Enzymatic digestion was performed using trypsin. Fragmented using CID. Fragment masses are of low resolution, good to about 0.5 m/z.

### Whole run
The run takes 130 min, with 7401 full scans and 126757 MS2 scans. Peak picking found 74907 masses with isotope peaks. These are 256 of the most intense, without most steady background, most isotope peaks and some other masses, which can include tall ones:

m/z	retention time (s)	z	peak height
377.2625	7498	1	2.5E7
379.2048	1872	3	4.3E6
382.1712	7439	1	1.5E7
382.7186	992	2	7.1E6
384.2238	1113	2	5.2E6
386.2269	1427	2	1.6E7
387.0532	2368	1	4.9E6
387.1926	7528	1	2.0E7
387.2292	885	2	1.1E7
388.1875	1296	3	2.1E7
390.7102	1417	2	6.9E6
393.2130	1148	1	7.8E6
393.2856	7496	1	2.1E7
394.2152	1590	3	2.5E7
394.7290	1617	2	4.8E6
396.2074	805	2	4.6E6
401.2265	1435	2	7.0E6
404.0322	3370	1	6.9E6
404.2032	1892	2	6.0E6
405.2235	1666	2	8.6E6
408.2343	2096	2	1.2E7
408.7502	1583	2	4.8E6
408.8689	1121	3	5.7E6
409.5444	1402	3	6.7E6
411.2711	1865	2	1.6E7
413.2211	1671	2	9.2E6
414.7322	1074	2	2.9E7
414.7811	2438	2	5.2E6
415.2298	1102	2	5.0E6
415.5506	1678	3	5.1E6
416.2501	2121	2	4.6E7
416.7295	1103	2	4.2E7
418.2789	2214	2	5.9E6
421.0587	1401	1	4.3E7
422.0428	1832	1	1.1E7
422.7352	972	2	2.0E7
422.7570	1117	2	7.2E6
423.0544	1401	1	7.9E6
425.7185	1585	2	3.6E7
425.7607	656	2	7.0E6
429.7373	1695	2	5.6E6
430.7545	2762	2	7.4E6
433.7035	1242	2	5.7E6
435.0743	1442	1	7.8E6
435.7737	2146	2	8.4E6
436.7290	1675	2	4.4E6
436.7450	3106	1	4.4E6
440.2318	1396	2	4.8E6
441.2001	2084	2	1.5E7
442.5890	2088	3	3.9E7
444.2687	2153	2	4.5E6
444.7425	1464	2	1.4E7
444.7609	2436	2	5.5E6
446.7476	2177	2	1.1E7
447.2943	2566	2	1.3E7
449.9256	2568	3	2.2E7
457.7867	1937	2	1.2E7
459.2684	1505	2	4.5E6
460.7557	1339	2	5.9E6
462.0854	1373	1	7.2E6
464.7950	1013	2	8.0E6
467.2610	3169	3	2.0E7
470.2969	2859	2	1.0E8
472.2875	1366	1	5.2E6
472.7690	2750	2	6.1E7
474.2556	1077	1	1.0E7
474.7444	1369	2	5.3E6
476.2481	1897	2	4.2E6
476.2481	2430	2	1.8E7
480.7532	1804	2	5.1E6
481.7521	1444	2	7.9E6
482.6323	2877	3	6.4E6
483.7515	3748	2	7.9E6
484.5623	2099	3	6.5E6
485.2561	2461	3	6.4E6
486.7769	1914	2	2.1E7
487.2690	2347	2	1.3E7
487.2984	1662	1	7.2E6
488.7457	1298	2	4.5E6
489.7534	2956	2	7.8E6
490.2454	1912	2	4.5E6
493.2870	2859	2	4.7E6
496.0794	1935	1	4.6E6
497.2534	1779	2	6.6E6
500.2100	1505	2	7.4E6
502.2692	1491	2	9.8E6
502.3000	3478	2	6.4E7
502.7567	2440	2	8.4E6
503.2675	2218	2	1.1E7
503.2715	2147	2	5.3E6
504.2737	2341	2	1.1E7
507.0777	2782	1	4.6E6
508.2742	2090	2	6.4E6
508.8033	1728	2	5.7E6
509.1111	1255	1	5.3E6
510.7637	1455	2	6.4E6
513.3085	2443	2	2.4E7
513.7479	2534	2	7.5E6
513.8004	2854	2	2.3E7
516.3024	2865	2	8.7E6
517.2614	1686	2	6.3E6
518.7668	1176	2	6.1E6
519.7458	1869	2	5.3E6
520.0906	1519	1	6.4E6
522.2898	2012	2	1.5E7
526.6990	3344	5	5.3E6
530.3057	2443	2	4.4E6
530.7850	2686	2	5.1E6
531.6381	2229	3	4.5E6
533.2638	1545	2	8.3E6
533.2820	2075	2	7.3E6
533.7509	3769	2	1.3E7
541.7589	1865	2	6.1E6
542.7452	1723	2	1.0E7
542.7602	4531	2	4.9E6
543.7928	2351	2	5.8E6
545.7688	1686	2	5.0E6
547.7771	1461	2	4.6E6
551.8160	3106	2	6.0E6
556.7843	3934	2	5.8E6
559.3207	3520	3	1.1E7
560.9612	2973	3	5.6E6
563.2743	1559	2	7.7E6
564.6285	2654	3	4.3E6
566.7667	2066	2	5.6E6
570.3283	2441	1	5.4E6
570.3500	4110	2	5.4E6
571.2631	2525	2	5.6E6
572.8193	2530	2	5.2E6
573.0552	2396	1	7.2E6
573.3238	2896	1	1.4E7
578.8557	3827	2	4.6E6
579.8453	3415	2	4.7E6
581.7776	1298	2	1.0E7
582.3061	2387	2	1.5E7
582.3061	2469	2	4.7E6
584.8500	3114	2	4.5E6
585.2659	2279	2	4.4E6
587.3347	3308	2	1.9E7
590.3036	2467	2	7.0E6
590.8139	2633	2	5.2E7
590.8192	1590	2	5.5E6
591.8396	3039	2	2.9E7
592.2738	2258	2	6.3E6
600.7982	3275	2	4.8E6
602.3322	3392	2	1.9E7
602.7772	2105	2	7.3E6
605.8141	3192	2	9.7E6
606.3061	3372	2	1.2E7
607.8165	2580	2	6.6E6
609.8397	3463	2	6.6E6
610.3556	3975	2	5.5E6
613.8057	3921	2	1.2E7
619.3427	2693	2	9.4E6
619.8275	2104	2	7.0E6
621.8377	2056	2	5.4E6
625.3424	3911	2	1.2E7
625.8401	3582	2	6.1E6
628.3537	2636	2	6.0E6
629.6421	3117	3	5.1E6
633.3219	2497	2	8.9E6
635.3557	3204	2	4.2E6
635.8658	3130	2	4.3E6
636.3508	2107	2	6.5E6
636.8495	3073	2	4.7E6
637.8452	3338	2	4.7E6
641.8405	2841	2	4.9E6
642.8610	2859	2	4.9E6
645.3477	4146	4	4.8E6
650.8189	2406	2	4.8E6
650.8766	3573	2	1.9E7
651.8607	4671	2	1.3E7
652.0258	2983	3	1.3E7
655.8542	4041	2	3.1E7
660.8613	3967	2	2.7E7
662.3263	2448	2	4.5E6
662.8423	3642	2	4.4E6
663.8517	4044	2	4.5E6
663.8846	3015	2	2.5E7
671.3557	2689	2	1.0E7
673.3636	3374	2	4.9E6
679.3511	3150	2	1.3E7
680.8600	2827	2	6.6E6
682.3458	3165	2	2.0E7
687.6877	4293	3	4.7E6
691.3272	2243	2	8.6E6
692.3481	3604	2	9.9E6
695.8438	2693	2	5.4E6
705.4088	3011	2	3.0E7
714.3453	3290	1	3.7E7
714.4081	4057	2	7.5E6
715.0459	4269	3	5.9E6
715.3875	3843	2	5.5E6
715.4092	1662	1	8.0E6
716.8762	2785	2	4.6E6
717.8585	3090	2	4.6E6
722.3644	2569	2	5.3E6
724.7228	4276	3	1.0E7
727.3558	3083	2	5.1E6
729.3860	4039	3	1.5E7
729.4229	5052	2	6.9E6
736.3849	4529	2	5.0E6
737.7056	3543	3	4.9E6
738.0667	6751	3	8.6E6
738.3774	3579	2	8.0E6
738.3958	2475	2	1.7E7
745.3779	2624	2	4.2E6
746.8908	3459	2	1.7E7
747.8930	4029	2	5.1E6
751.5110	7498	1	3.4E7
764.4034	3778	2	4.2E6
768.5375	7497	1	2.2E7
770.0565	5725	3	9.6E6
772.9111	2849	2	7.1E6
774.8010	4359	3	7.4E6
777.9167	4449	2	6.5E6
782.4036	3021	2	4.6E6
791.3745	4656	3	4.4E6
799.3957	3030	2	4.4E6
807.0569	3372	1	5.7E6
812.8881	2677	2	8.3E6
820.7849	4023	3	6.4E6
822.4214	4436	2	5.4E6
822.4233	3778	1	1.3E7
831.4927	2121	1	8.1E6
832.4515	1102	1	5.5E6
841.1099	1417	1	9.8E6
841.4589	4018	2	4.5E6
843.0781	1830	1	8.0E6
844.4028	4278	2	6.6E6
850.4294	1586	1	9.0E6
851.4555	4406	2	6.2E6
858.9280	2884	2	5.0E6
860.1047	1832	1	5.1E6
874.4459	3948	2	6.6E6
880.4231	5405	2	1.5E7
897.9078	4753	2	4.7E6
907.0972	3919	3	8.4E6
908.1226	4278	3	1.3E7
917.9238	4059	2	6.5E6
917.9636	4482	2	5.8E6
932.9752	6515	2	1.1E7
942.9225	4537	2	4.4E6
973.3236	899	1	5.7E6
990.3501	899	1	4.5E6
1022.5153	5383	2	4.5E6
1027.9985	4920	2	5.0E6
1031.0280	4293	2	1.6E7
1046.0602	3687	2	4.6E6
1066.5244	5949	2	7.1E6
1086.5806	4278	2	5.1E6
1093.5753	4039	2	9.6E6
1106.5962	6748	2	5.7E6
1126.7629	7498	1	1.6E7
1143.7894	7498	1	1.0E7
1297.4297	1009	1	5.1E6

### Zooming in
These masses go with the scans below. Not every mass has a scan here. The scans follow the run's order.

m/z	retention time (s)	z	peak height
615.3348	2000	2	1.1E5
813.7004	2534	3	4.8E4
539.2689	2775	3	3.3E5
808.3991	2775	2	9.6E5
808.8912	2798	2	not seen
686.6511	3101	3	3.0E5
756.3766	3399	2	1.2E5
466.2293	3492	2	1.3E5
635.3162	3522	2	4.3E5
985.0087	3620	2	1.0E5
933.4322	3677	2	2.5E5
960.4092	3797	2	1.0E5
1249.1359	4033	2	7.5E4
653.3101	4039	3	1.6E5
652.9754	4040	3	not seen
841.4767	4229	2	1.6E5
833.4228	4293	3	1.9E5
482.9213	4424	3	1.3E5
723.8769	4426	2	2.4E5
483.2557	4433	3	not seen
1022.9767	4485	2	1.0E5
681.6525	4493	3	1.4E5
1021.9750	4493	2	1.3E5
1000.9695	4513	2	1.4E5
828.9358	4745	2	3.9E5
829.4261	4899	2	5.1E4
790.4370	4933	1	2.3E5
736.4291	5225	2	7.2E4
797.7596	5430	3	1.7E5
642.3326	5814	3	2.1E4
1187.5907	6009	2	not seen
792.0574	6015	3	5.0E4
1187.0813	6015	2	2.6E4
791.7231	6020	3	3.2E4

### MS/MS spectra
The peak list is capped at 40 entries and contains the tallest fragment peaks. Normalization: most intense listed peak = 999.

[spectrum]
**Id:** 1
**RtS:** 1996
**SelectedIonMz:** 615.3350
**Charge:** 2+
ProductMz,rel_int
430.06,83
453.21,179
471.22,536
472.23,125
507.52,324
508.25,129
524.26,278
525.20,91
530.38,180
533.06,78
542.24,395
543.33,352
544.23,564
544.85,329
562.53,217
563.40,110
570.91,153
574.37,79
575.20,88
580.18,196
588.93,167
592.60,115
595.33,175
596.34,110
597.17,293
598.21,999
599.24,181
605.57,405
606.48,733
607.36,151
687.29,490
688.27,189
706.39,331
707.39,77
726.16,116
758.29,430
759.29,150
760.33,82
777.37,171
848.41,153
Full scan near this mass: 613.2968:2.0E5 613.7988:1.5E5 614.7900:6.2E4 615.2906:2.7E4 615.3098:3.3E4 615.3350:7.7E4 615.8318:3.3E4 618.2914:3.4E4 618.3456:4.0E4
Peak identities: y5 = 543.33 | y6 +Y = 706.39 | y7 +A = 777.37 | y8 +A = 848.41 | y11²⁺ +PAA = 544.23 | b6 = 453.21 | b7 +A = 524.26 | b8 +Y = 687.29 | precursor-H2O²⁺ = 606.48 | b7 M+1 = 525.20 | b8 M+1 = 688.27 | y6 M+1 = 707.39
Interpretation: AAPAAAAYPAVTR
Match confidence: almost certain, 99%
Close rivals: none

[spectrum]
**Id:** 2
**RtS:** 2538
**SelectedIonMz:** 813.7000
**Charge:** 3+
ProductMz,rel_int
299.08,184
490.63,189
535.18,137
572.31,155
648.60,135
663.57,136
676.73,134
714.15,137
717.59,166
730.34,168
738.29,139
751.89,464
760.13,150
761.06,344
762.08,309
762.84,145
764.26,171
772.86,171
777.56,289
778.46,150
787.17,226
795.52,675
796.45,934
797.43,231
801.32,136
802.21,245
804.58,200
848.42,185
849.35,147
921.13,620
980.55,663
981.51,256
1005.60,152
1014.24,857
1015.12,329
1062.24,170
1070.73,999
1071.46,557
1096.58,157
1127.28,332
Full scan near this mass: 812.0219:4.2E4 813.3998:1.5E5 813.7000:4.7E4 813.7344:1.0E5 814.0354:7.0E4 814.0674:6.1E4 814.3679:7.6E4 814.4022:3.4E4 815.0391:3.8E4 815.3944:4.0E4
Peak identities: y17²⁺ = 717.59 | y18²⁺ +S = 761.06 | b25²⁺ = 1096.58 | b7-NH3 = 730.34 | y19²⁺ or b19²⁺ = 796.45 | y8 or b8 = 848.42
Interpretation: GC[+57.0215]QSGPC[+57.0215]TASGGGGGGSGVSVESVVTK
Match confidence: about even, 60%
Close rivals: none

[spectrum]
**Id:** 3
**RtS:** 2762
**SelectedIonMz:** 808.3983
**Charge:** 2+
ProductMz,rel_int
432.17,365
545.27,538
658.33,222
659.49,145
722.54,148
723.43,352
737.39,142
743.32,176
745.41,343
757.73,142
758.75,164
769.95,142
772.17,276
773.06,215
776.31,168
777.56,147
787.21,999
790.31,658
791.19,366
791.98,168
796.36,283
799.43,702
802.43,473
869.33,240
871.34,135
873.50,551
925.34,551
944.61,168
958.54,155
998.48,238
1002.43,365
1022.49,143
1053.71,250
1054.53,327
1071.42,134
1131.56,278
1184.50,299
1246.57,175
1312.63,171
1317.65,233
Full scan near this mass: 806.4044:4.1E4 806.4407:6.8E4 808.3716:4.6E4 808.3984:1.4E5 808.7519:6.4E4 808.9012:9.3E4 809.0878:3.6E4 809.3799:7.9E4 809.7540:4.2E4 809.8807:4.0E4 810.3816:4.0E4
Peak identities: y3 +QER = 432.17 | y4 +L = 545.27 | y5 +L = 658.33 | y6 +S = 745.41 | y7 +G = 802.43 | y8 +A = 873.50 | y9 +E = 1002.43 | y10 +E = 1131.56 | y11 +D = 1246.57 | y12 +A = 1317.65 | y13²⁺ +Q = 723.43 | b7 = 743.32 | b9 +AG = 871.34 | b10 +S = 958.54 | b11 +L = 1071.42 | b12 +L = 1184.50 | b13 +Q = 1312.63 | b8-H2O = 796.36 | precursor-H2O²⁺ = 799.43
Interpretation: VAQADEEAGSLLQER
Match confidence: almost certain, 99%
Close rivals: none

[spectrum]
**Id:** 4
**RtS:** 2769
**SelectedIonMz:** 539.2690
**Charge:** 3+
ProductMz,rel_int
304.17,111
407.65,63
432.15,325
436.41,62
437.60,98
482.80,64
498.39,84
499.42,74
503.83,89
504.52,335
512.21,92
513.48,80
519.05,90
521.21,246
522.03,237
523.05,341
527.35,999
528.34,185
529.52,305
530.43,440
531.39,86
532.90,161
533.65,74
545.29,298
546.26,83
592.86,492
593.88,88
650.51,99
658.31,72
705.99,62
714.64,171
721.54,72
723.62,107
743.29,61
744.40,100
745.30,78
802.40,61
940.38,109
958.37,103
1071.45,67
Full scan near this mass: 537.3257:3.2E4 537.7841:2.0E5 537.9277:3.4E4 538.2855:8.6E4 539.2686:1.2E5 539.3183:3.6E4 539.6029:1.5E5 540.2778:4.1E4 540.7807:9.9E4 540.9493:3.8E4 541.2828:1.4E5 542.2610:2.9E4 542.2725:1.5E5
Same neutral mass as scan 3, at another charge and at about the same time. Recurring here: scan 3's b7, b10, b11, y3, y4, y5, y7 and y13²⁺.
Peak identities: y2 +ER = 304.17 | y3 +Q = 432.15 | y4 +L = 545.29 | y5 +L = 658.31 | y7 +GS = 802.40 | y8²⁺ +A = 437.60 | y13²⁺ = 723.62 | b7 = 743.29 | b8²⁺ +A = 407.65 | b9²⁺ +G = 436.41 | b10 +S = 958.37 | b11 +L = 1071.45 | b12²⁺ +L = 592.86 | b14²⁺ +QE = 721.54 | y12-H2O²⁺ = 650.51 | b10-H2O = 940.38 | b11-H2O²⁺ or y4-H2O = 527.35 | y4 M+1 = 546.26
Interpretation: VAQADEEAGSLLQER
Match confidence: almost certain, 99%
Close rivals: none

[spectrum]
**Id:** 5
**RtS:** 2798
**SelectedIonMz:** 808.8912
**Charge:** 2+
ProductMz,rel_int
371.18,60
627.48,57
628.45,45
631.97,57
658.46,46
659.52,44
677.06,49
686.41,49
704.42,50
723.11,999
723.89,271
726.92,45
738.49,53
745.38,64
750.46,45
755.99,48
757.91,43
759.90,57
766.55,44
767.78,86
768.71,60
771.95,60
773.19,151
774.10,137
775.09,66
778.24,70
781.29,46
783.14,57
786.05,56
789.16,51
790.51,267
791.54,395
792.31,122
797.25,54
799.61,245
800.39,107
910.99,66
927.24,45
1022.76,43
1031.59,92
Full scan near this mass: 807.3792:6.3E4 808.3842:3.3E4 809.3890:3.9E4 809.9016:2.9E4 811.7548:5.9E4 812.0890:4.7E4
Peak identities: y5 = 658.46 | y6 +S = 745.38 | b4 = 371.18 | b8-H2O = 797.25 | precursor-H2O²⁺ = 799.61
Interpretation: VAQ[+0.9840]ADEEAGSLLQER
Match confidence: about even, 55%
Close rivals: none

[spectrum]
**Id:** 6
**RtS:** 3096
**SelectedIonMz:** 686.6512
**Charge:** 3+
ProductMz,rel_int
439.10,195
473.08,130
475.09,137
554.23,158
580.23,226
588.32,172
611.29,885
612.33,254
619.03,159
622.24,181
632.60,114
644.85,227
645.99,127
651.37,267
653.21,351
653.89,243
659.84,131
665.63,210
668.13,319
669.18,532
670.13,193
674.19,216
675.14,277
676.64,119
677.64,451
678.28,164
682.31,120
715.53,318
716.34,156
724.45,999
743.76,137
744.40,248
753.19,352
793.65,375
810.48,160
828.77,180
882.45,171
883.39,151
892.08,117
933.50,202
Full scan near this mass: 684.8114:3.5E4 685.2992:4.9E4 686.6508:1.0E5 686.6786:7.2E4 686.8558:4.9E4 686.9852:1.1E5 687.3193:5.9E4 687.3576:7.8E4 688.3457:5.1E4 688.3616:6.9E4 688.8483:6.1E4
Peak identities: y3 +YTR = 439.10 | y4 +D = 554.23 | y5 +G = 611.29 | y6 +A = 682.31 | y8 +EA = 882.45 | b12²⁺ = 653.21 | b14²⁺ +AA = 724.45 | b16²⁺ +GD = 810.48 | b17²⁺ +Y = 892.08 | b14-H2O²⁺ = 715.53 | y7 or b15²⁺ = 753.19 | y5 M+1 = 612.33
Interpretation: FGDGKDNELSLEAAGDYTR
Match confidence: highly likely, 90%
Close rivals: none

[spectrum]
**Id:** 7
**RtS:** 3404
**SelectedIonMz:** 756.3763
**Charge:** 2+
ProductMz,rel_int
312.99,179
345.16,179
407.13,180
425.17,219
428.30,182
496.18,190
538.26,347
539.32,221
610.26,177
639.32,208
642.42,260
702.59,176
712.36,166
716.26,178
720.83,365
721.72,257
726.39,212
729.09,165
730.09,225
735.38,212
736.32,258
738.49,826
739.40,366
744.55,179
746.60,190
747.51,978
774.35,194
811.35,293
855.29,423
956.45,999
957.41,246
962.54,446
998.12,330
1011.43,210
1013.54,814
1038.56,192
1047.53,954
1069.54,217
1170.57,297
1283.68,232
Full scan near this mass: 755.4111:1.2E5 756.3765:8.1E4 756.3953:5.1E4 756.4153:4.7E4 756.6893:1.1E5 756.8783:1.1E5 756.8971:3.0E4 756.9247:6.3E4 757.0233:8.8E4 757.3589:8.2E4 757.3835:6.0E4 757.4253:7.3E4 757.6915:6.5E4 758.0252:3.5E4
Peak identities: y4 = 496.18 | y6 +ET = 726.39 | y7 +E = 855.29 | y7²⁺ = 428.30 | y8 +T = 956.45 | y9 +L = 1069.54 | y10 +T = 1170.57 | y11 +I = 1283.68 | y11²⁺ = 642.42 | b4-H2O = 425.17 | b5-H2O = 538.26 | b6-H2O = 639.32 | precursor-H2O²⁺ = 747.51 | y8 M+1 = 957.41
Interpretation: EVITLTEETFSDK
Match confidence: almost certain, 99%
Close rivals: none

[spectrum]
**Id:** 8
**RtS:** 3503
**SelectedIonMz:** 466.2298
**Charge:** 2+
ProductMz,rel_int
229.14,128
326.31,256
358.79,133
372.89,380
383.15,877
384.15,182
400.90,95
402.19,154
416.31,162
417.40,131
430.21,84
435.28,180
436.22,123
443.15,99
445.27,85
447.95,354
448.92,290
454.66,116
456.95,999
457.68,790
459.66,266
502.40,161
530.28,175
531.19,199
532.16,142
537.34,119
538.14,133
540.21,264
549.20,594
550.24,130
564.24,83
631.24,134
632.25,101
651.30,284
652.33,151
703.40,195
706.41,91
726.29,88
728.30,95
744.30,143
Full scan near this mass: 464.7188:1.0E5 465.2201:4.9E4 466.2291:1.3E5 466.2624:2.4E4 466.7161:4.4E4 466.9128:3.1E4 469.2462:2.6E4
Peak identities: y2 +PL = 229.14 | y4 +PG = 383.15 | y5 +F = 530.28 | y6 +T = 631.24 | b4 = 402.19 | b5 +F = 549.20 | b7 +PG = 703.40 | b5-H2O = 531.19 | precursor-H2O²⁺ = 456.95 | b5 M+1 = 550.24
Interpretation: ENGTFPGPL
Match confidence: more likely than not, 80%
Close rivals: none

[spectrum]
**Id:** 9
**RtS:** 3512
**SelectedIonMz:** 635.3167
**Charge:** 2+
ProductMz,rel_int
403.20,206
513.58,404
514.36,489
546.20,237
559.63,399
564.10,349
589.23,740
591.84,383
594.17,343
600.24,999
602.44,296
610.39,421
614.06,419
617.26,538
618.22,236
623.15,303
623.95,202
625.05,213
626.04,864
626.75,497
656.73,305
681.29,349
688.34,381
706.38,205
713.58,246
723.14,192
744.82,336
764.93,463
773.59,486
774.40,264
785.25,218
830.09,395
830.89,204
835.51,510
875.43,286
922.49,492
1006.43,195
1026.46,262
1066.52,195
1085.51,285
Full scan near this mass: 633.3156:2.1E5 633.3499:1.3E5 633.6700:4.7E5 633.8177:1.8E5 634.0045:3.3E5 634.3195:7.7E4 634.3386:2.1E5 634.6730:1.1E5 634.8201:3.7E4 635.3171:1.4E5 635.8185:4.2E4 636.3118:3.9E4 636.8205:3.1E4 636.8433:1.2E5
Peak identities: y5 = 403.20 | y6 +W = 589.23 | y7 +V = 688.34 | y8 +F = 835.51 | y9 +S = 922.49 | y10 +Y = 1085.51 | y11²⁺ +P = 591.84 | b6 = 681.29 | b10 = 1066.52 | precursor-H2O²⁺ = 626.04
Interpretation: SPYSFVWAGAGK
Match confidence: almost certain, 99%
Close rivals: none

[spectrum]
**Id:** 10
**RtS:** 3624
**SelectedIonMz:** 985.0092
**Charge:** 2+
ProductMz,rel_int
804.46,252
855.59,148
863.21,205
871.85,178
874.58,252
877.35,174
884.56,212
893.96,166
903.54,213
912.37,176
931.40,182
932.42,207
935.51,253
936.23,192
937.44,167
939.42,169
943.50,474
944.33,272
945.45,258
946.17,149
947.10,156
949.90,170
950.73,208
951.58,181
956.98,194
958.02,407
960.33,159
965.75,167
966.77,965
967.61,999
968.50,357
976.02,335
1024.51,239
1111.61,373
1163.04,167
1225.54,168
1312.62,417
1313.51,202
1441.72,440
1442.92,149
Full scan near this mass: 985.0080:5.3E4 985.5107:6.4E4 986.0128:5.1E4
Peak identities: y7 = 804.46 | y8 +Y = 967.61 | y9 +G = 1024.51 | y10 +S = 1111.61 | y11 +N = 1225.54 | y12 +S = 1312.62 | y13 +E = 1441.72 | precursor-H2O²⁺ = 976.02 | y8 M+1 = 968.50 | y12 M+1 = 1313.51 | y13 M+1 = 1442.92
Interpretation: LISTLESNSGYNTDTLLK
Match confidence: highly likely, 90%
Close rivals: none

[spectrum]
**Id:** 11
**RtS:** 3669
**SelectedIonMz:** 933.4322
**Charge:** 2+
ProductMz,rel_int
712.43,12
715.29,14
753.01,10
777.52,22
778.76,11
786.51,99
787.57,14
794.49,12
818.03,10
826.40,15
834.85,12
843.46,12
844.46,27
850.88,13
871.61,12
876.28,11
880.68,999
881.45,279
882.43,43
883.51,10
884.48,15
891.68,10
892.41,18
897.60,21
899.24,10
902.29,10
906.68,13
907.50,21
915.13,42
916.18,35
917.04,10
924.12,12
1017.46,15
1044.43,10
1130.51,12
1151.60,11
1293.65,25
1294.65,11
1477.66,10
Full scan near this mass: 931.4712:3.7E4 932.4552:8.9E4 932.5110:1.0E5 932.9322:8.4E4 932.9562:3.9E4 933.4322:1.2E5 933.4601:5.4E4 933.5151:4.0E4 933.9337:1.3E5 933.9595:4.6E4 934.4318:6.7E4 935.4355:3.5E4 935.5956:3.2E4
Peak identities: y6 = 844.46 | y13²⁺ = 786.51 | y13-H2O²⁺ = 777.52
Interpretation: FFPTAEESIEYYNQK
Match confidence: highly likely, 90%
Close rivals: none

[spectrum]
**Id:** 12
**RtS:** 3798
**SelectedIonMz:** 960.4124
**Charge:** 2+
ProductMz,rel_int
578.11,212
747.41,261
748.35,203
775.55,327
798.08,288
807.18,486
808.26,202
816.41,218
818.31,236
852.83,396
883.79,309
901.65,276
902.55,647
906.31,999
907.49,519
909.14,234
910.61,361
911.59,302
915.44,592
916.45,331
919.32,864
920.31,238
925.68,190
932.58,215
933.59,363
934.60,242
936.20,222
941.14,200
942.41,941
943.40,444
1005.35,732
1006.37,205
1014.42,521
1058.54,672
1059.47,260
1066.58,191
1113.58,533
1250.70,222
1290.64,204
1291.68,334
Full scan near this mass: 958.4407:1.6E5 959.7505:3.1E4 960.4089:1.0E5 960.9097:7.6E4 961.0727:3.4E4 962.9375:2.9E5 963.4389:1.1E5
Peak identities: y5 = 578.11 | y7 +DN = 807.18 | y8 +V = 906.31 | y9 +V = 1005.35 | b9 = 816.41 | b10 +V = 915.44 | b11 +V = 1014.42 | b12 +V = 1113.58 | y7 M+1 = 808.26 | y8 M+1 = 907.49 | b10 M+1 = 916.45 | y9 M+1 = 1006.37
Interpretation: SGDVGGDDLVVVDNPC[+57.0215]AC[+57.0215]A
Match confidence: highly likely, 90%
Close rivals: none

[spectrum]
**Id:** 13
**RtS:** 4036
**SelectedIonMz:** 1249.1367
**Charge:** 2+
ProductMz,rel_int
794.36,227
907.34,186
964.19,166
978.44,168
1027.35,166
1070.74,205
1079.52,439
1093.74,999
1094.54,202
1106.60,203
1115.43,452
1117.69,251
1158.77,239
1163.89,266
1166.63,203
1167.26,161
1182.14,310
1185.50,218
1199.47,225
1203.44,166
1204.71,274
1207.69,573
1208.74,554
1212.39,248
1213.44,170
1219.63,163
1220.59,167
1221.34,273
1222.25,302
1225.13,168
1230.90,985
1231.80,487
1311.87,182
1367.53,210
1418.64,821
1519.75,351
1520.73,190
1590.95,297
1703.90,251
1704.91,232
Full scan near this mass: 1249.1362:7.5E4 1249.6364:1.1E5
Peak identities: y10 = 1093.74 | y13 +PID = 1418.64 | y14 +T = 1519.75 | y15 +A = 1590.95 | y16 +I = 1703.90 | y23²⁺ = 1220.59 | b8 = 794.36 | b9 +I = 907.34 | b10 +A = 978.44 | b11 +T = 1079.52 | y10 M+1 = 1094.54 | y14 M+1 = 1520.73 | y16 M+1 = 1704.91
Interpretation: GHNDVVTAIATPIDNSPFIVSSSR
Match confidence: highly likely, 90%
Close rivals: none

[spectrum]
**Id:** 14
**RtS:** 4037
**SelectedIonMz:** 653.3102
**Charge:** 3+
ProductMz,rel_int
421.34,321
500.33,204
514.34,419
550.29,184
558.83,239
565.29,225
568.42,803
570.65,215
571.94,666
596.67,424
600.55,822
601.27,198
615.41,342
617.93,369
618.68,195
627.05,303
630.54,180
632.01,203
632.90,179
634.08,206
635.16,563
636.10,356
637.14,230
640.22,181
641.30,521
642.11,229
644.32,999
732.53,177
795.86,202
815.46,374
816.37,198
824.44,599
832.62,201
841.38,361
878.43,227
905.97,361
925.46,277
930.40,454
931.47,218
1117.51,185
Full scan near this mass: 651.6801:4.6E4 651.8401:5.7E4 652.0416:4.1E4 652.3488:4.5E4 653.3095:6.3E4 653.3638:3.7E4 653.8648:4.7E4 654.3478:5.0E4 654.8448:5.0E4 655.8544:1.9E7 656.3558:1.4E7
Peak identities: y5 = 565.29 | y7 +SY = 815.46 | y8 +D = 930.40 | y9²⁺ +W = 558.83 | b5 = 550.29 | b7 +YQ = 841.38 | b8²⁺ +W = 514.34 | b9²⁺ +D = 571.94 | b10²⁺ +S = 615.41 | b12²⁺ +YA = 732.53 | b14²⁺ +EA = 832.62 | b15²⁺ +F = 905.97 | b4 or b7²⁺ = 421.34 | y7 M+1 = 816.37 | y8 M+1 = 931.47
Interpretation: LHLGEYQWDSYAEAFK at M+1
Match confidence: almost certain, 99%
Close rivals: none

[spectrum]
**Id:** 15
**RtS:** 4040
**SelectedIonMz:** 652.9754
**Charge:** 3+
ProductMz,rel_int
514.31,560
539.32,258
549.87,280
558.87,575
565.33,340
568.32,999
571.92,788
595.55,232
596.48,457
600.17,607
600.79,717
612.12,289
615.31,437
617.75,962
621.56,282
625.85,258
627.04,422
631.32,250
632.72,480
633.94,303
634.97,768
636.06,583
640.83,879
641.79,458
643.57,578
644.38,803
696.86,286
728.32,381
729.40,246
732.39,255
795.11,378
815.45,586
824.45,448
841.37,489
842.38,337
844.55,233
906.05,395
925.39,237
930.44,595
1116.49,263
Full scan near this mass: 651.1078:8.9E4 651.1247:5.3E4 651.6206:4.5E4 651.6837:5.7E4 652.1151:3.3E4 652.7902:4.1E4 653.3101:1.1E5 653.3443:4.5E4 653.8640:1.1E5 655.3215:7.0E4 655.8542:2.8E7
Peak identities: y5 = 565.33 | y6 +Y = 728.32 | y7 +S = 815.45 | y8 +D = 930.44 | y9 +W = 1116.49 | y9²⁺ = 558.87 | b7 = 841.37 | b8²⁺ +W = 514.31 | b9²⁺ +D = 571.92 | b11²⁺ +SY = 696.86 | b12²⁺ +A = 732.39 | b15²⁺ +EAF = 906.05 | y9-H2O²⁺ = 549.87 | b10²⁺ or y15³⁺ = 615.31 | b7 M+1 = 842.38
Interpretation: LHLGEYQWDSYAEAFK
Match confidence: almost certain, 99%
Close rivals: none

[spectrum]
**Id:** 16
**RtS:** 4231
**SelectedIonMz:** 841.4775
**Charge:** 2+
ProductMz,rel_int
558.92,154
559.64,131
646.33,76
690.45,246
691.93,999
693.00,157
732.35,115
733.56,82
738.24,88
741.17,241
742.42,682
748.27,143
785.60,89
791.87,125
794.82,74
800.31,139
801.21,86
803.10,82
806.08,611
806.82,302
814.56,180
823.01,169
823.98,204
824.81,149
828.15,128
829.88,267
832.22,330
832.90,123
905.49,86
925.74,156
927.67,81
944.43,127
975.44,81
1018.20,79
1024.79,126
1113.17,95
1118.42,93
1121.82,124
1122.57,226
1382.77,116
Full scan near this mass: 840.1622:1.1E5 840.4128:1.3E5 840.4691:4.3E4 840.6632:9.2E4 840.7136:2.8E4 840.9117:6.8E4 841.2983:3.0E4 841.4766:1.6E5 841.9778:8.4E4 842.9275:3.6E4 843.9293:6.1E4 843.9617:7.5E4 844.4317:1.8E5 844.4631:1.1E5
Peak identities: y6 = 732.35 | y8 +LV = 944.43 | y13 = 1382.77 | y13²⁺ = 691.93 | y14²⁺ +T = 742.42 | y15²⁺ +V = 791.87 | b8 = 738.24 | precursor-H2O²⁺ = 832.22
Interpretation: VVTPAGNVLVDDLTLR
Match confidence: highly likely, 90%
Close rivals: none

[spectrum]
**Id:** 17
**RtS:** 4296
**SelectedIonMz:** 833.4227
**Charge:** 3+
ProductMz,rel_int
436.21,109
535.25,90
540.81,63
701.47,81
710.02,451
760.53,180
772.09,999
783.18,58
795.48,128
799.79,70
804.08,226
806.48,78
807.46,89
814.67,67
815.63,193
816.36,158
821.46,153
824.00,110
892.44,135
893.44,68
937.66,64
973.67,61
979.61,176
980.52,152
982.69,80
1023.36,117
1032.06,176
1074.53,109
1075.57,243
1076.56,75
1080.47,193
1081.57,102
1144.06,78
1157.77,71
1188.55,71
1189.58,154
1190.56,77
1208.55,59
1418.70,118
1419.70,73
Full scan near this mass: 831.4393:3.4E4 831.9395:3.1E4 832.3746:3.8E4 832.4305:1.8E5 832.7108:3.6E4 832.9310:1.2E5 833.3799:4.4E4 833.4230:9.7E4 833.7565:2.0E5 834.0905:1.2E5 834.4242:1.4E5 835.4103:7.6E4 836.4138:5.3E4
Peak identities: y4 = 436.21 | y5 +V = 535.25 | y7 +FI = 795.48 | y8 +P = 892.44 | y11 +DNS = 1208.55 | y13 +PI = 1418.70 | y13²⁺ = 710.02 | y23³⁺ = 814.67 | b11 = 1080.47 | b11²⁺ = 540.81 | b16²⁺ = 804.08 | b19²⁺ +PFI = 982.69 | b20²⁺ +V = 1032.06 | b19-H2O²⁺ = 973.67 | y14²⁺ or b15²⁺ = 760.53 | b21²⁺ or y10-H2O = 1075.57 | y8 M+1 = 893.44 | b11 M+1 = 1081.57 | y13 M+1 = 1419.70
Interpretation: GHN[+0.9840]DVVTAIATPIDNSPFIVSSSR
Match confidence: more likely than not, 75%
Close rivals: none

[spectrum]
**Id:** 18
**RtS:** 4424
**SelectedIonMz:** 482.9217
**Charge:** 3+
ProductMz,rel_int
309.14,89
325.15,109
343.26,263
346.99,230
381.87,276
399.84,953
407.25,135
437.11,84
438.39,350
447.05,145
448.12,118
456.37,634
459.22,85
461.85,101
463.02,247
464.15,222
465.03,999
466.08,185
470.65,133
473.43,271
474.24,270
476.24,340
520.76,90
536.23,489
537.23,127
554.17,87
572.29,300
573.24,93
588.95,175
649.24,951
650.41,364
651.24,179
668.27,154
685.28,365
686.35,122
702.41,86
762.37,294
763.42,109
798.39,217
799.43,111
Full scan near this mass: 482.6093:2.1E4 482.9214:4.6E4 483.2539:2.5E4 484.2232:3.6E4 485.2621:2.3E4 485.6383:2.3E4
Peak identities: y3 +EMK = 407.25 | y4 +E = 536.23 | y5 +L = 649.24 | y5²⁺ = 325.15 | y6 +L = 762.37 | y6²⁺ = 381.87 | y7²⁺ +L = 438.39 | b5 = 459.22 | b6 +I = 572.29 | b7 +L = 685.28 | b7²⁺ = 343.26 | b8 +L = 798.39 | b8²⁺ = 399.84 | b9²⁺ +L = 456.37 | b10²⁺ +E = 520.76 | b6-H2O = 554.17 | y4 M+1 = 537.23 | b6 M+1 = 573.24 | y5 M+1 = 650.41 | b7 M+1 = 686.35 | y6 M+1 = 763.42 | b8 M+1 = 799.43
Interpretation: NSDAAILLLEEMK
Match confidence: almost certain, 99%
Close rivals: none

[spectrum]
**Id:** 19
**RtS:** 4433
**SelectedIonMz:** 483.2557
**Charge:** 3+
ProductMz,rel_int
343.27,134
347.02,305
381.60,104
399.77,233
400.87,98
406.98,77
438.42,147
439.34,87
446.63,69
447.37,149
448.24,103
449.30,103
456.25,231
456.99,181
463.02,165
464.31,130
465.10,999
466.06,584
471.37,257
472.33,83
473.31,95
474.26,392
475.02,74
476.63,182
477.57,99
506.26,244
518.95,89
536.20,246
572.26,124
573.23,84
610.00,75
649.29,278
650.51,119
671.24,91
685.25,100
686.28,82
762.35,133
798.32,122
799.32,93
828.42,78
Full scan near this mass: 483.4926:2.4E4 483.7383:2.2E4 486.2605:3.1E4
Peak identities: y4 = 536.20 | y5 +L = 649.29 | y6 +L = 762.35 | y6²⁺ = 381.60 | y7²⁺ +L = 438.42 | b6 = 572.26 | b7 +L = 685.25 | b7²⁺ = 343.27 | b8 +L = 798.32 | b8²⁺ = 399.77 | b9²⁺ +L = 456.25 | b9-H2O²⁺ = 447.37
Interpretation: NSDAAILLLEEMK at M+1
Match confidence: highly likely, 90%
Close rivals: none

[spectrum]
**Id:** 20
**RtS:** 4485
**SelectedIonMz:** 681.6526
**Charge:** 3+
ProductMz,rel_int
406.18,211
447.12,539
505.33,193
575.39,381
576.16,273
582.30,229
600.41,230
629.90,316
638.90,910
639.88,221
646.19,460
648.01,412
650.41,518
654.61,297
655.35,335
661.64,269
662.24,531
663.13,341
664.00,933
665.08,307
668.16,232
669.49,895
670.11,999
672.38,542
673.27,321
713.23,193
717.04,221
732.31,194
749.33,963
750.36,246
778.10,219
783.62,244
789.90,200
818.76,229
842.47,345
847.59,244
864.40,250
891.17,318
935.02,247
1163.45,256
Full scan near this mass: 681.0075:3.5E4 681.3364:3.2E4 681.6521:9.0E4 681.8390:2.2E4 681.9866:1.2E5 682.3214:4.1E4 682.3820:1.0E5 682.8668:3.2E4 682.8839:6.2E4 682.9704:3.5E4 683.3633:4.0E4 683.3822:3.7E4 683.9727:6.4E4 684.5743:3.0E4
Peak identities: y4 = 447.12 | y5 +Q = 575.39 | y6 +S = 662.24 | y7 +S = 749.33 | y11²⁺ = 600.41 | y14²⁺ +NQL = 778.10 | b11²⁺ = 648.01 | b15²⁺ = 842.47 | b17²⁺ +NA = 935.02 | y7-NH3 = 732.31 | b6-H2O = 713.23 | b10-H2O = 1163.45 | b10-H2O²⁺ = 582.30 | b11-H2O²⁺ = 638.90 | b14-H2O²⁺ = 789.90 | y7 M+1 = 750.36
Interpretation: EDMLNQLYSSISSQSNAR
Match confidence: highly likely, 90%
Close rivals: none

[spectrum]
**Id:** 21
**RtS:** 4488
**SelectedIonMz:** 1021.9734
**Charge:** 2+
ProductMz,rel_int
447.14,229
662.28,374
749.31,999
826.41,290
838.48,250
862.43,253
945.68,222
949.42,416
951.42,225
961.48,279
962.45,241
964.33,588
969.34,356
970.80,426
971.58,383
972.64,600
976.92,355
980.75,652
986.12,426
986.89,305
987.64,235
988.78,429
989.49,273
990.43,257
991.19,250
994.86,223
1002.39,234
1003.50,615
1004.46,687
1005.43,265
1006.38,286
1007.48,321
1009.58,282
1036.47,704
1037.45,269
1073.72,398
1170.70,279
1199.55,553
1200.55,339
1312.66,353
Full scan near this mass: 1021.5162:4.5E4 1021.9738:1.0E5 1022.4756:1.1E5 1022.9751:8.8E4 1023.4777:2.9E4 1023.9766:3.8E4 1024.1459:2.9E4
Same neutral mass as scan 20, at another charge and at about the same time. Recurring here: scan 20's y4, y6 and y7.
Peak identities: y4 = 447.14 | y6 +SQ = 662.28 | y7 +S = 749.31 | y8 +I = 862.43 | y9 +S = 949.42 | y10 +S = 1036.47 | y11 +Y = 1199.55 | y12 +L = 1312.66 | b8 = 1007.48 | b7-H2O = 826.41 | b8-H2O = 989.49 | y10 M+1 = 1037.45 | y11 M+1 = 1200.55
Interpretation: EDMLNQLYSSISSQSNAR
Match confidence: highly likely, 90%
Close rivals: none

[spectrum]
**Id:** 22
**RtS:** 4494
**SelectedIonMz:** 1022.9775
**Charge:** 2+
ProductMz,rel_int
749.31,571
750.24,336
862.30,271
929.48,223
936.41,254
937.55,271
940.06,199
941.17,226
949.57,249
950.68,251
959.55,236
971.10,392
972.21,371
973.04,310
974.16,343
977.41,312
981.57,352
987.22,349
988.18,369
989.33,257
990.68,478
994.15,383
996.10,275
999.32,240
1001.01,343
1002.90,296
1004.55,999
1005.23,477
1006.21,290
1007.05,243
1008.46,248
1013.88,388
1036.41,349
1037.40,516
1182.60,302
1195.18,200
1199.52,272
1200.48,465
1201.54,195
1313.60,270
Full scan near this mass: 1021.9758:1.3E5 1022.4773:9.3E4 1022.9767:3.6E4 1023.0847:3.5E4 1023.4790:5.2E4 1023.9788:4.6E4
Peak identities: y7 = 749.31 | y8 +I = 862.30 | y9 +S = 949.57 | y10 +S = 1036.41 | y11 +Y = 1199.52 | y7 M+1 = 750.24
Interpretation: EDMLNQLYSSISSQSNAR at M+2
Match confidence: more likely than not, 70%
Close rivals: none

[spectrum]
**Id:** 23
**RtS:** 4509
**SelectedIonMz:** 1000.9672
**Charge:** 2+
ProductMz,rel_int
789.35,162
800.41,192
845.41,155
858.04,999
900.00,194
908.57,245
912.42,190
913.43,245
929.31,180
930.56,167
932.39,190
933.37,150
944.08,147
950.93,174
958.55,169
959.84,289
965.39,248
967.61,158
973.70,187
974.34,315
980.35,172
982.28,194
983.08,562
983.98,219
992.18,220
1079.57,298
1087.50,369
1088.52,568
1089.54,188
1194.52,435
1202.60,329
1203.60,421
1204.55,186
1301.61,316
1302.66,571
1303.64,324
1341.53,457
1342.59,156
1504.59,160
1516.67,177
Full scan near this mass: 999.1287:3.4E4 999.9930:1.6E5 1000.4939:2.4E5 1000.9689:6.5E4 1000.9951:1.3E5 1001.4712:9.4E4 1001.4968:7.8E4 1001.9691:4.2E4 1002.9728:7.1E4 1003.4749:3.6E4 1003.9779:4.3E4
Peak identities: y7 = 845.41 | y8 +S = 932.39 | y9 +F = 1079.57 | y10 +D = 1194.52 | y11 +F = 1341.53 | y12 +Y = 1504.59 | y14²⁺ +PL = 858.04 | y15²⁺ +T = 908.57 | y16²⁺ +N = 965.39 | b7-H2O = 789.35 | precursor-H2O²⁺ = 992.18 | y11 M+1 = 1342.59
Interpretation: ANTPLYFDFSDLQQDAR
Match confidence: almost certain, 99%
Close rivals: none

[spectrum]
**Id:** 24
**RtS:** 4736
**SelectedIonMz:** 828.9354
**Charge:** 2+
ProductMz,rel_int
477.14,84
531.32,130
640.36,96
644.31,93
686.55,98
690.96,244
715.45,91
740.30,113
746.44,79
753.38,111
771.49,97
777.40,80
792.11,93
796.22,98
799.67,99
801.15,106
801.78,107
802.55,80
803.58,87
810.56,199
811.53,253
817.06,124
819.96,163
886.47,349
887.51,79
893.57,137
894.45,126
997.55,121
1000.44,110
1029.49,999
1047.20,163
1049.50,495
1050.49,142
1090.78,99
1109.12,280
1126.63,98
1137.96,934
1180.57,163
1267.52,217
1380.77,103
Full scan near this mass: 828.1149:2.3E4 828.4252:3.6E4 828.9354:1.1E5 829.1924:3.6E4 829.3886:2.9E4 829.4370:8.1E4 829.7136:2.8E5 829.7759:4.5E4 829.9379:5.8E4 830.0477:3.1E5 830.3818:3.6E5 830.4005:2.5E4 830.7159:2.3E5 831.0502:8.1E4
Peak identities: y5 = 531.32 | y6 +L = 644.31 | y7 +A = 715.45 | y9 +GN = 886.47 | y10 +Y = 1049.50 | y11 +M = 1180.57 | y12 +S = 1267.52 | y13 +L = 1380.77 | y13²⁺ = 690.96 | b4 = 477.14 | b6 +MY = 771.49 | b10 = 1126.63 | b6-H2O = 753.38 | precursor-H2O²⁺ = 819.96 | y9 M+1 = 887.51 | y10 M+1 = 1050.49
Interpretation: YLLSMYGNALGDLVK
Match confidence: almost certain, 99%
Close rivals: none

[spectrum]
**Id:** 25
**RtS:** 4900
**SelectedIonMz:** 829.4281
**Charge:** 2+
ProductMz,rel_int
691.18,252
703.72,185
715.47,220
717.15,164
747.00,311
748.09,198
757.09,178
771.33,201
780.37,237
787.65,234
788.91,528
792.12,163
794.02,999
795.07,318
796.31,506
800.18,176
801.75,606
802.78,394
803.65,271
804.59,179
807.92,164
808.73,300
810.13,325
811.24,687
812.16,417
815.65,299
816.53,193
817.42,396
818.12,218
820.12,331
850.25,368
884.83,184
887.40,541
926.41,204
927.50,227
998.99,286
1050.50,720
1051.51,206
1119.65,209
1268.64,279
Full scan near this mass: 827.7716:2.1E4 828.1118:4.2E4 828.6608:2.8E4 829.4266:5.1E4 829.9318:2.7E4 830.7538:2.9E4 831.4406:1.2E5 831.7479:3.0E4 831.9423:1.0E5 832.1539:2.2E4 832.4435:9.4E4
Peak identities: y7 = 715.47 | y9 +GN[+0.9840] = 887.40 | y10 +Y = 1050.50 | y12 +SM = 1268.64 | b6 = 771.33 | b8-NH3 = 926.41 | precursor-H2O²⁺ = 820.12 | y10 M+1 = 1051.51
Interpretation: YLLSMYGN[+0.9840]ALGDLVK
Match confidence: more likely than not, 75%
Close rivals: none

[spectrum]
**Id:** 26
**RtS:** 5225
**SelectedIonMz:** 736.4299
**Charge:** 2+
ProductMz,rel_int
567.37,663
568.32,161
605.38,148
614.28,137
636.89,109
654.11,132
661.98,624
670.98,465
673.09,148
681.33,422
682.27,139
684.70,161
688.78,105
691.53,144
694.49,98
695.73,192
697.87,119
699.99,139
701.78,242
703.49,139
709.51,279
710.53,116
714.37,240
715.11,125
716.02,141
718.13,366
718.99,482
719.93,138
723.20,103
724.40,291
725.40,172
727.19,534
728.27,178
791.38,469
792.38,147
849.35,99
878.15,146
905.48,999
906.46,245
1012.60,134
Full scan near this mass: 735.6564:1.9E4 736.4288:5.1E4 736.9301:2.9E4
Peak identities: y6 = 694.49 | y7 +P = 791.38 | y8 +N = 905.48 | b5 = 567.37 | b6 +N = 681.33 | b8 +PA = 849.35 | b9 +Y = 1012.60 | precursor-H2O²⁺ = 727.19 | b5 M+1 = 568.32 | b6 M+1 = 682.27 | y7 M+1 = 792.38 | y8 M+1 = 906.46
Interpretation: LLQLVNPAYQSLL
Match confidence: more likely than not, 70%
Close rivals: none

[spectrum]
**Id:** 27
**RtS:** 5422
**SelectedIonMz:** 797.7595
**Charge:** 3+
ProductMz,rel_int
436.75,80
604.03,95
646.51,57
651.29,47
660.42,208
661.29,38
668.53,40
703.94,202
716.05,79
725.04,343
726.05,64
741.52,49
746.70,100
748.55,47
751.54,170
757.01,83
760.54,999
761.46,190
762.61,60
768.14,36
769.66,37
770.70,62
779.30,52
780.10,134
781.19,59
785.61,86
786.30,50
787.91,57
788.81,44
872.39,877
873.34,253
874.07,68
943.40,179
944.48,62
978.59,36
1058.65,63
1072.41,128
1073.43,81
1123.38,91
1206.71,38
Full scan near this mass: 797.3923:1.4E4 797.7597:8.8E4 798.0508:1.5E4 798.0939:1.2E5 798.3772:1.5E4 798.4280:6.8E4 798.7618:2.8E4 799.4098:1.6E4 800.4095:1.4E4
Peak identities: y8 = 872.39 | y8²⁺ = 436.75 | y9 +A = 943.40 | y10 +E = 1072.41 | b9 = 978.59 | b11 +DL = 1206.71 | b11²⁺ = 604.03 | b13²⁺ +LE = 725.04 | b14²⁺ +A = 760.54 | b20²⁺ = 1058.65 | b21²⁺ +E = 1123.38 | b12-H2O²⁺ = 651.29 | b13-H2O²⁺ = 716.05 | b14-H2O²⁺ = 751.54 | y6 or b12²⁺ = 660.42 | y8 M+1 = 873.34 | y9 M+1 = 944.48 | y10 M+1 = 1073.43
Interpretation: ASETIHLLLDLLEAPDPSSLEK
Match confidence: highly likely, 90%
Close rivals: none

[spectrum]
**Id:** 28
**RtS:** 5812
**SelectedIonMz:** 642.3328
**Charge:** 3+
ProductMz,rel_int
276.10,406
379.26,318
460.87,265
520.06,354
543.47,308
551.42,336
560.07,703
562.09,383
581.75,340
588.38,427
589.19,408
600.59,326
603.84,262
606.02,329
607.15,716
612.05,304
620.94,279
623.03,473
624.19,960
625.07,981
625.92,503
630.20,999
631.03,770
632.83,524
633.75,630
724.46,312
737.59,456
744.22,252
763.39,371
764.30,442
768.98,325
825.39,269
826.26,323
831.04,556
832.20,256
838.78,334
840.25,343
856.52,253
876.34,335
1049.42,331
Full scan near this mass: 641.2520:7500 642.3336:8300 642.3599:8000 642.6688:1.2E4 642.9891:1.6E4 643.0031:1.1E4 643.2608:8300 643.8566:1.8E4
Peak identities: y2 +TR = 276.10 | y4 +ML = 520.06 | y6 +NE = 763.39 | y7 +L = 876.34 | y15²⁺ = 840.25 | b9²⁺ = 460.87 | b10 +E = 1049.42 | b11²⁺ +L = 581.75 | b14²⁺ +NEM = 768.98 | b15²⁺ +L = 825.39
Interpretation: FVADGVFLAELNEMLTR
Match confidence: highly likely, 90%
Close rivals: none

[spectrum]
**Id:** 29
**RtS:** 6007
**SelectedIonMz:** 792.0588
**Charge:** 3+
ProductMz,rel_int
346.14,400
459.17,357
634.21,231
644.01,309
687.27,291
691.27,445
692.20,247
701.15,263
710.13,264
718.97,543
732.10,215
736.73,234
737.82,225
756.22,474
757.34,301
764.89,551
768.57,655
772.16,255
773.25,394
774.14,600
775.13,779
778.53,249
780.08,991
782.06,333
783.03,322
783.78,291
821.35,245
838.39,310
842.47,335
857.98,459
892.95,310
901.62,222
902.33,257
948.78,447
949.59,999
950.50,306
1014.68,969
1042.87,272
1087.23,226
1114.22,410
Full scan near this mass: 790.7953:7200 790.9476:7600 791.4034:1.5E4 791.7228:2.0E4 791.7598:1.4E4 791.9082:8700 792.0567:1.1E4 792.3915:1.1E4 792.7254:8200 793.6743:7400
Peak identities: y3 +GNR = 346.14 | y4 +L = 459.17 | y19²⁺ = 1087.23 | b6 = 701.15 | b11²⁺ = 644.01 | b13²⁺ +AD = 736.73 | b15²⁺ +EL = 857.98 | b18²⁺ +SIL = 1014.68 | b19²⁺ +G = 1042.87 | y8 or b16²⁺ = 901.62
Interpretation: AEEQQDPFELVADELSILGNR at M+1
Match confidence: highly likely, 90%
Close rivals: none

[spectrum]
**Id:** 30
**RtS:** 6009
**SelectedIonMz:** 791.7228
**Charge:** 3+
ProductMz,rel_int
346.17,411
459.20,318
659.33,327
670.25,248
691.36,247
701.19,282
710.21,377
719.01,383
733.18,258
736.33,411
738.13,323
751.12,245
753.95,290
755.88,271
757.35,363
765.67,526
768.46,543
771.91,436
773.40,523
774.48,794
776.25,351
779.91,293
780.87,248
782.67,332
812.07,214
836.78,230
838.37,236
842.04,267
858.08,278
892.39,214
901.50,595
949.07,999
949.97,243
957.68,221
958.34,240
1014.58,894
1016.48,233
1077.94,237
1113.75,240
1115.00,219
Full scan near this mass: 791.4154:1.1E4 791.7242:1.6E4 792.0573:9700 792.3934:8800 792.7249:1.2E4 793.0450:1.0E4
Peak identities: y3 +GNR = 346.17 | y4 +L = 459.20 | y6 +SI = 659.33 | y8 +EL = 901.50 | y9 +D = 1016.48 | y15²⁺ = 836.78 | b6 = 701.19 | b15²⁺ = 858.08 | b18²⁺ +SIL = 1014.58 | b12-H2O²⁺ = 670.25 | b16-H2O²⁺ = 892.39 | b17-H2O²⁺ = 949.07 | y14-NH3²⁺ or y14-H2O²⁺ = 779.91 | y17²⁺ or b17²⁺ = 958.34
Interpretation: AEEQQDPFELVADELSILGNR
Match confidence: highly likely, 90%
Close rivals: none

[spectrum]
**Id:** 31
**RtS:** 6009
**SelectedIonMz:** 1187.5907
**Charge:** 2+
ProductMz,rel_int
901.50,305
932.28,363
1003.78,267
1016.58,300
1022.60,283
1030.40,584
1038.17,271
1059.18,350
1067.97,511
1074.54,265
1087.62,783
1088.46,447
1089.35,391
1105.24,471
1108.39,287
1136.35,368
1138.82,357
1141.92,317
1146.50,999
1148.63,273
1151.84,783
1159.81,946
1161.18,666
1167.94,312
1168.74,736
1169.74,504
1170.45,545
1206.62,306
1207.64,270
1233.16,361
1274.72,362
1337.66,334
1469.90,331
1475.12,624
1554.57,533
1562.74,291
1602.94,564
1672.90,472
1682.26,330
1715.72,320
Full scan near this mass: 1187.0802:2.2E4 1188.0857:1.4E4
Peak identities: y8 = 901.50 | y9 +D = 1016.58 | y10 +A = 1087.62 | y15 = 1672.90 | y18²⁺ +QQD = 1022.60 | y20²⁺ +EE = 1151.84 | b9 = 1074.54 | y10 M+1 = 1088.46
Interpretation: AEEQQDPFELVADELSILGNR at M+1
Match confidence: about even, 60%
Close rivals: LPEDVPC[+57.0215]HPKLADFANFM[+15.9949]KK at M+1, less likely, 15%

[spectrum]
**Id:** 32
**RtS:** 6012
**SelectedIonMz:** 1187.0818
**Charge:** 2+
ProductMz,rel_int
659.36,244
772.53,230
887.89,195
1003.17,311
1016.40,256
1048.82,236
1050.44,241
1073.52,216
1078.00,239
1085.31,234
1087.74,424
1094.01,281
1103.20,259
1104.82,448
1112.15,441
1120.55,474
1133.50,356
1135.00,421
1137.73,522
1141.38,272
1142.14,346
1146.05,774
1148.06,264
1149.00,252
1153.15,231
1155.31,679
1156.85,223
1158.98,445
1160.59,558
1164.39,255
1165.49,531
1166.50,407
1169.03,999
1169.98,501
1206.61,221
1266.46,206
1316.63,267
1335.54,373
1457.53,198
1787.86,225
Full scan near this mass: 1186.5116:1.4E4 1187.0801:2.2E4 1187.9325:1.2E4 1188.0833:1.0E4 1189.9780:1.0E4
Peak identities: y6 = 659.36 | y7 +L = 772.53 | y9 +DE = 1016.40 | y10 +A = 1087.74 | y16 = 1787.86 | y19-H2O²⁺ = 1078.00
Interpretation: AEEQQDPFELVADELSILGNR
Match confidence: highly likely, 90%
Close rivals: none

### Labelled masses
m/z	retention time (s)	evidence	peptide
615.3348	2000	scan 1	AAPAAAAYPAVTR
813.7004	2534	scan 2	GC[+57.0215]QSGPC[+57.0215]TASGGGGGGSGVSVESVVTK (uncertain)
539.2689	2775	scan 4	VAQADEEAGSLLQER
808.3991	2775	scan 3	VAQADEEAGSLLQER
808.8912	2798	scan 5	VAQ[+0.9840]ADEEAGSLLQER (uncertain)
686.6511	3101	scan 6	FGDGKDNELSLEAAGDYTR
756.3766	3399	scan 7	EVITLTEETFSDK
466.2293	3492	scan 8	ENGTFPGPL (uncertain)
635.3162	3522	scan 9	SPYSFVWAGAGK
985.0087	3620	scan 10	LISTLESNSGYNTDTLLK
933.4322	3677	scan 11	FFPTAEESIEYYNQK
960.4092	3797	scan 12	SGDVGGDDLVVVDNPC[+57.0215]AC[+57.0215]A
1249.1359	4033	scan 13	GHNDVVTAIATPIDNSPFIVSSSR
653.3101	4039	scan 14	LHLGEYQWDSYAEAFK at M+1
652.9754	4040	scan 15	LHLGEYQWDSYAEAFK
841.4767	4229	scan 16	VVTPAGNVLVDDLTLR
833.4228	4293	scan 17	GHN[+0.9840]DVVTAIATPIDNSPFIVSSSR (uncertain)
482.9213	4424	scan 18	NSDAAILLLEEMK
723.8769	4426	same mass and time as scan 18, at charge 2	NSDAAILLLEEMK
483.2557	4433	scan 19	NSDAAILLLEEMK at M+1
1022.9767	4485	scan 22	EDMLNQLYSSISSQSNAR at M+2 (uncertain)
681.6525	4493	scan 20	EDMLNQLYSSISSQSNAR
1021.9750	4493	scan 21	EDMLNQLYSSISSQSNAR
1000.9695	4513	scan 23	ANTPLYFDFSDLQQDAR
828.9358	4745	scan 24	YLLSMYGNALGDLVK
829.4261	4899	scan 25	YLLSMYGN[+0.9840]ALGDLVK (uncertain)
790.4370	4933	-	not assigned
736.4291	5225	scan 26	LLQLVNPAYQSLL (uncertain)
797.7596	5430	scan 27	ASETIHLLLDLLEAPDPSSLEK
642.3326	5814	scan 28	FVADGVFLAELNEMLTR
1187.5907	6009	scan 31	AEEQQDPFELVADELSILGNR at M+1 (uncertain)
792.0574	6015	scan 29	AEEQQDPFELVADELSILGNR at M+1
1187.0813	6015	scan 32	AEEQQDPFELVADELSILGNR
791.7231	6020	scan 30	AEEQQDPFELVADELSILGNR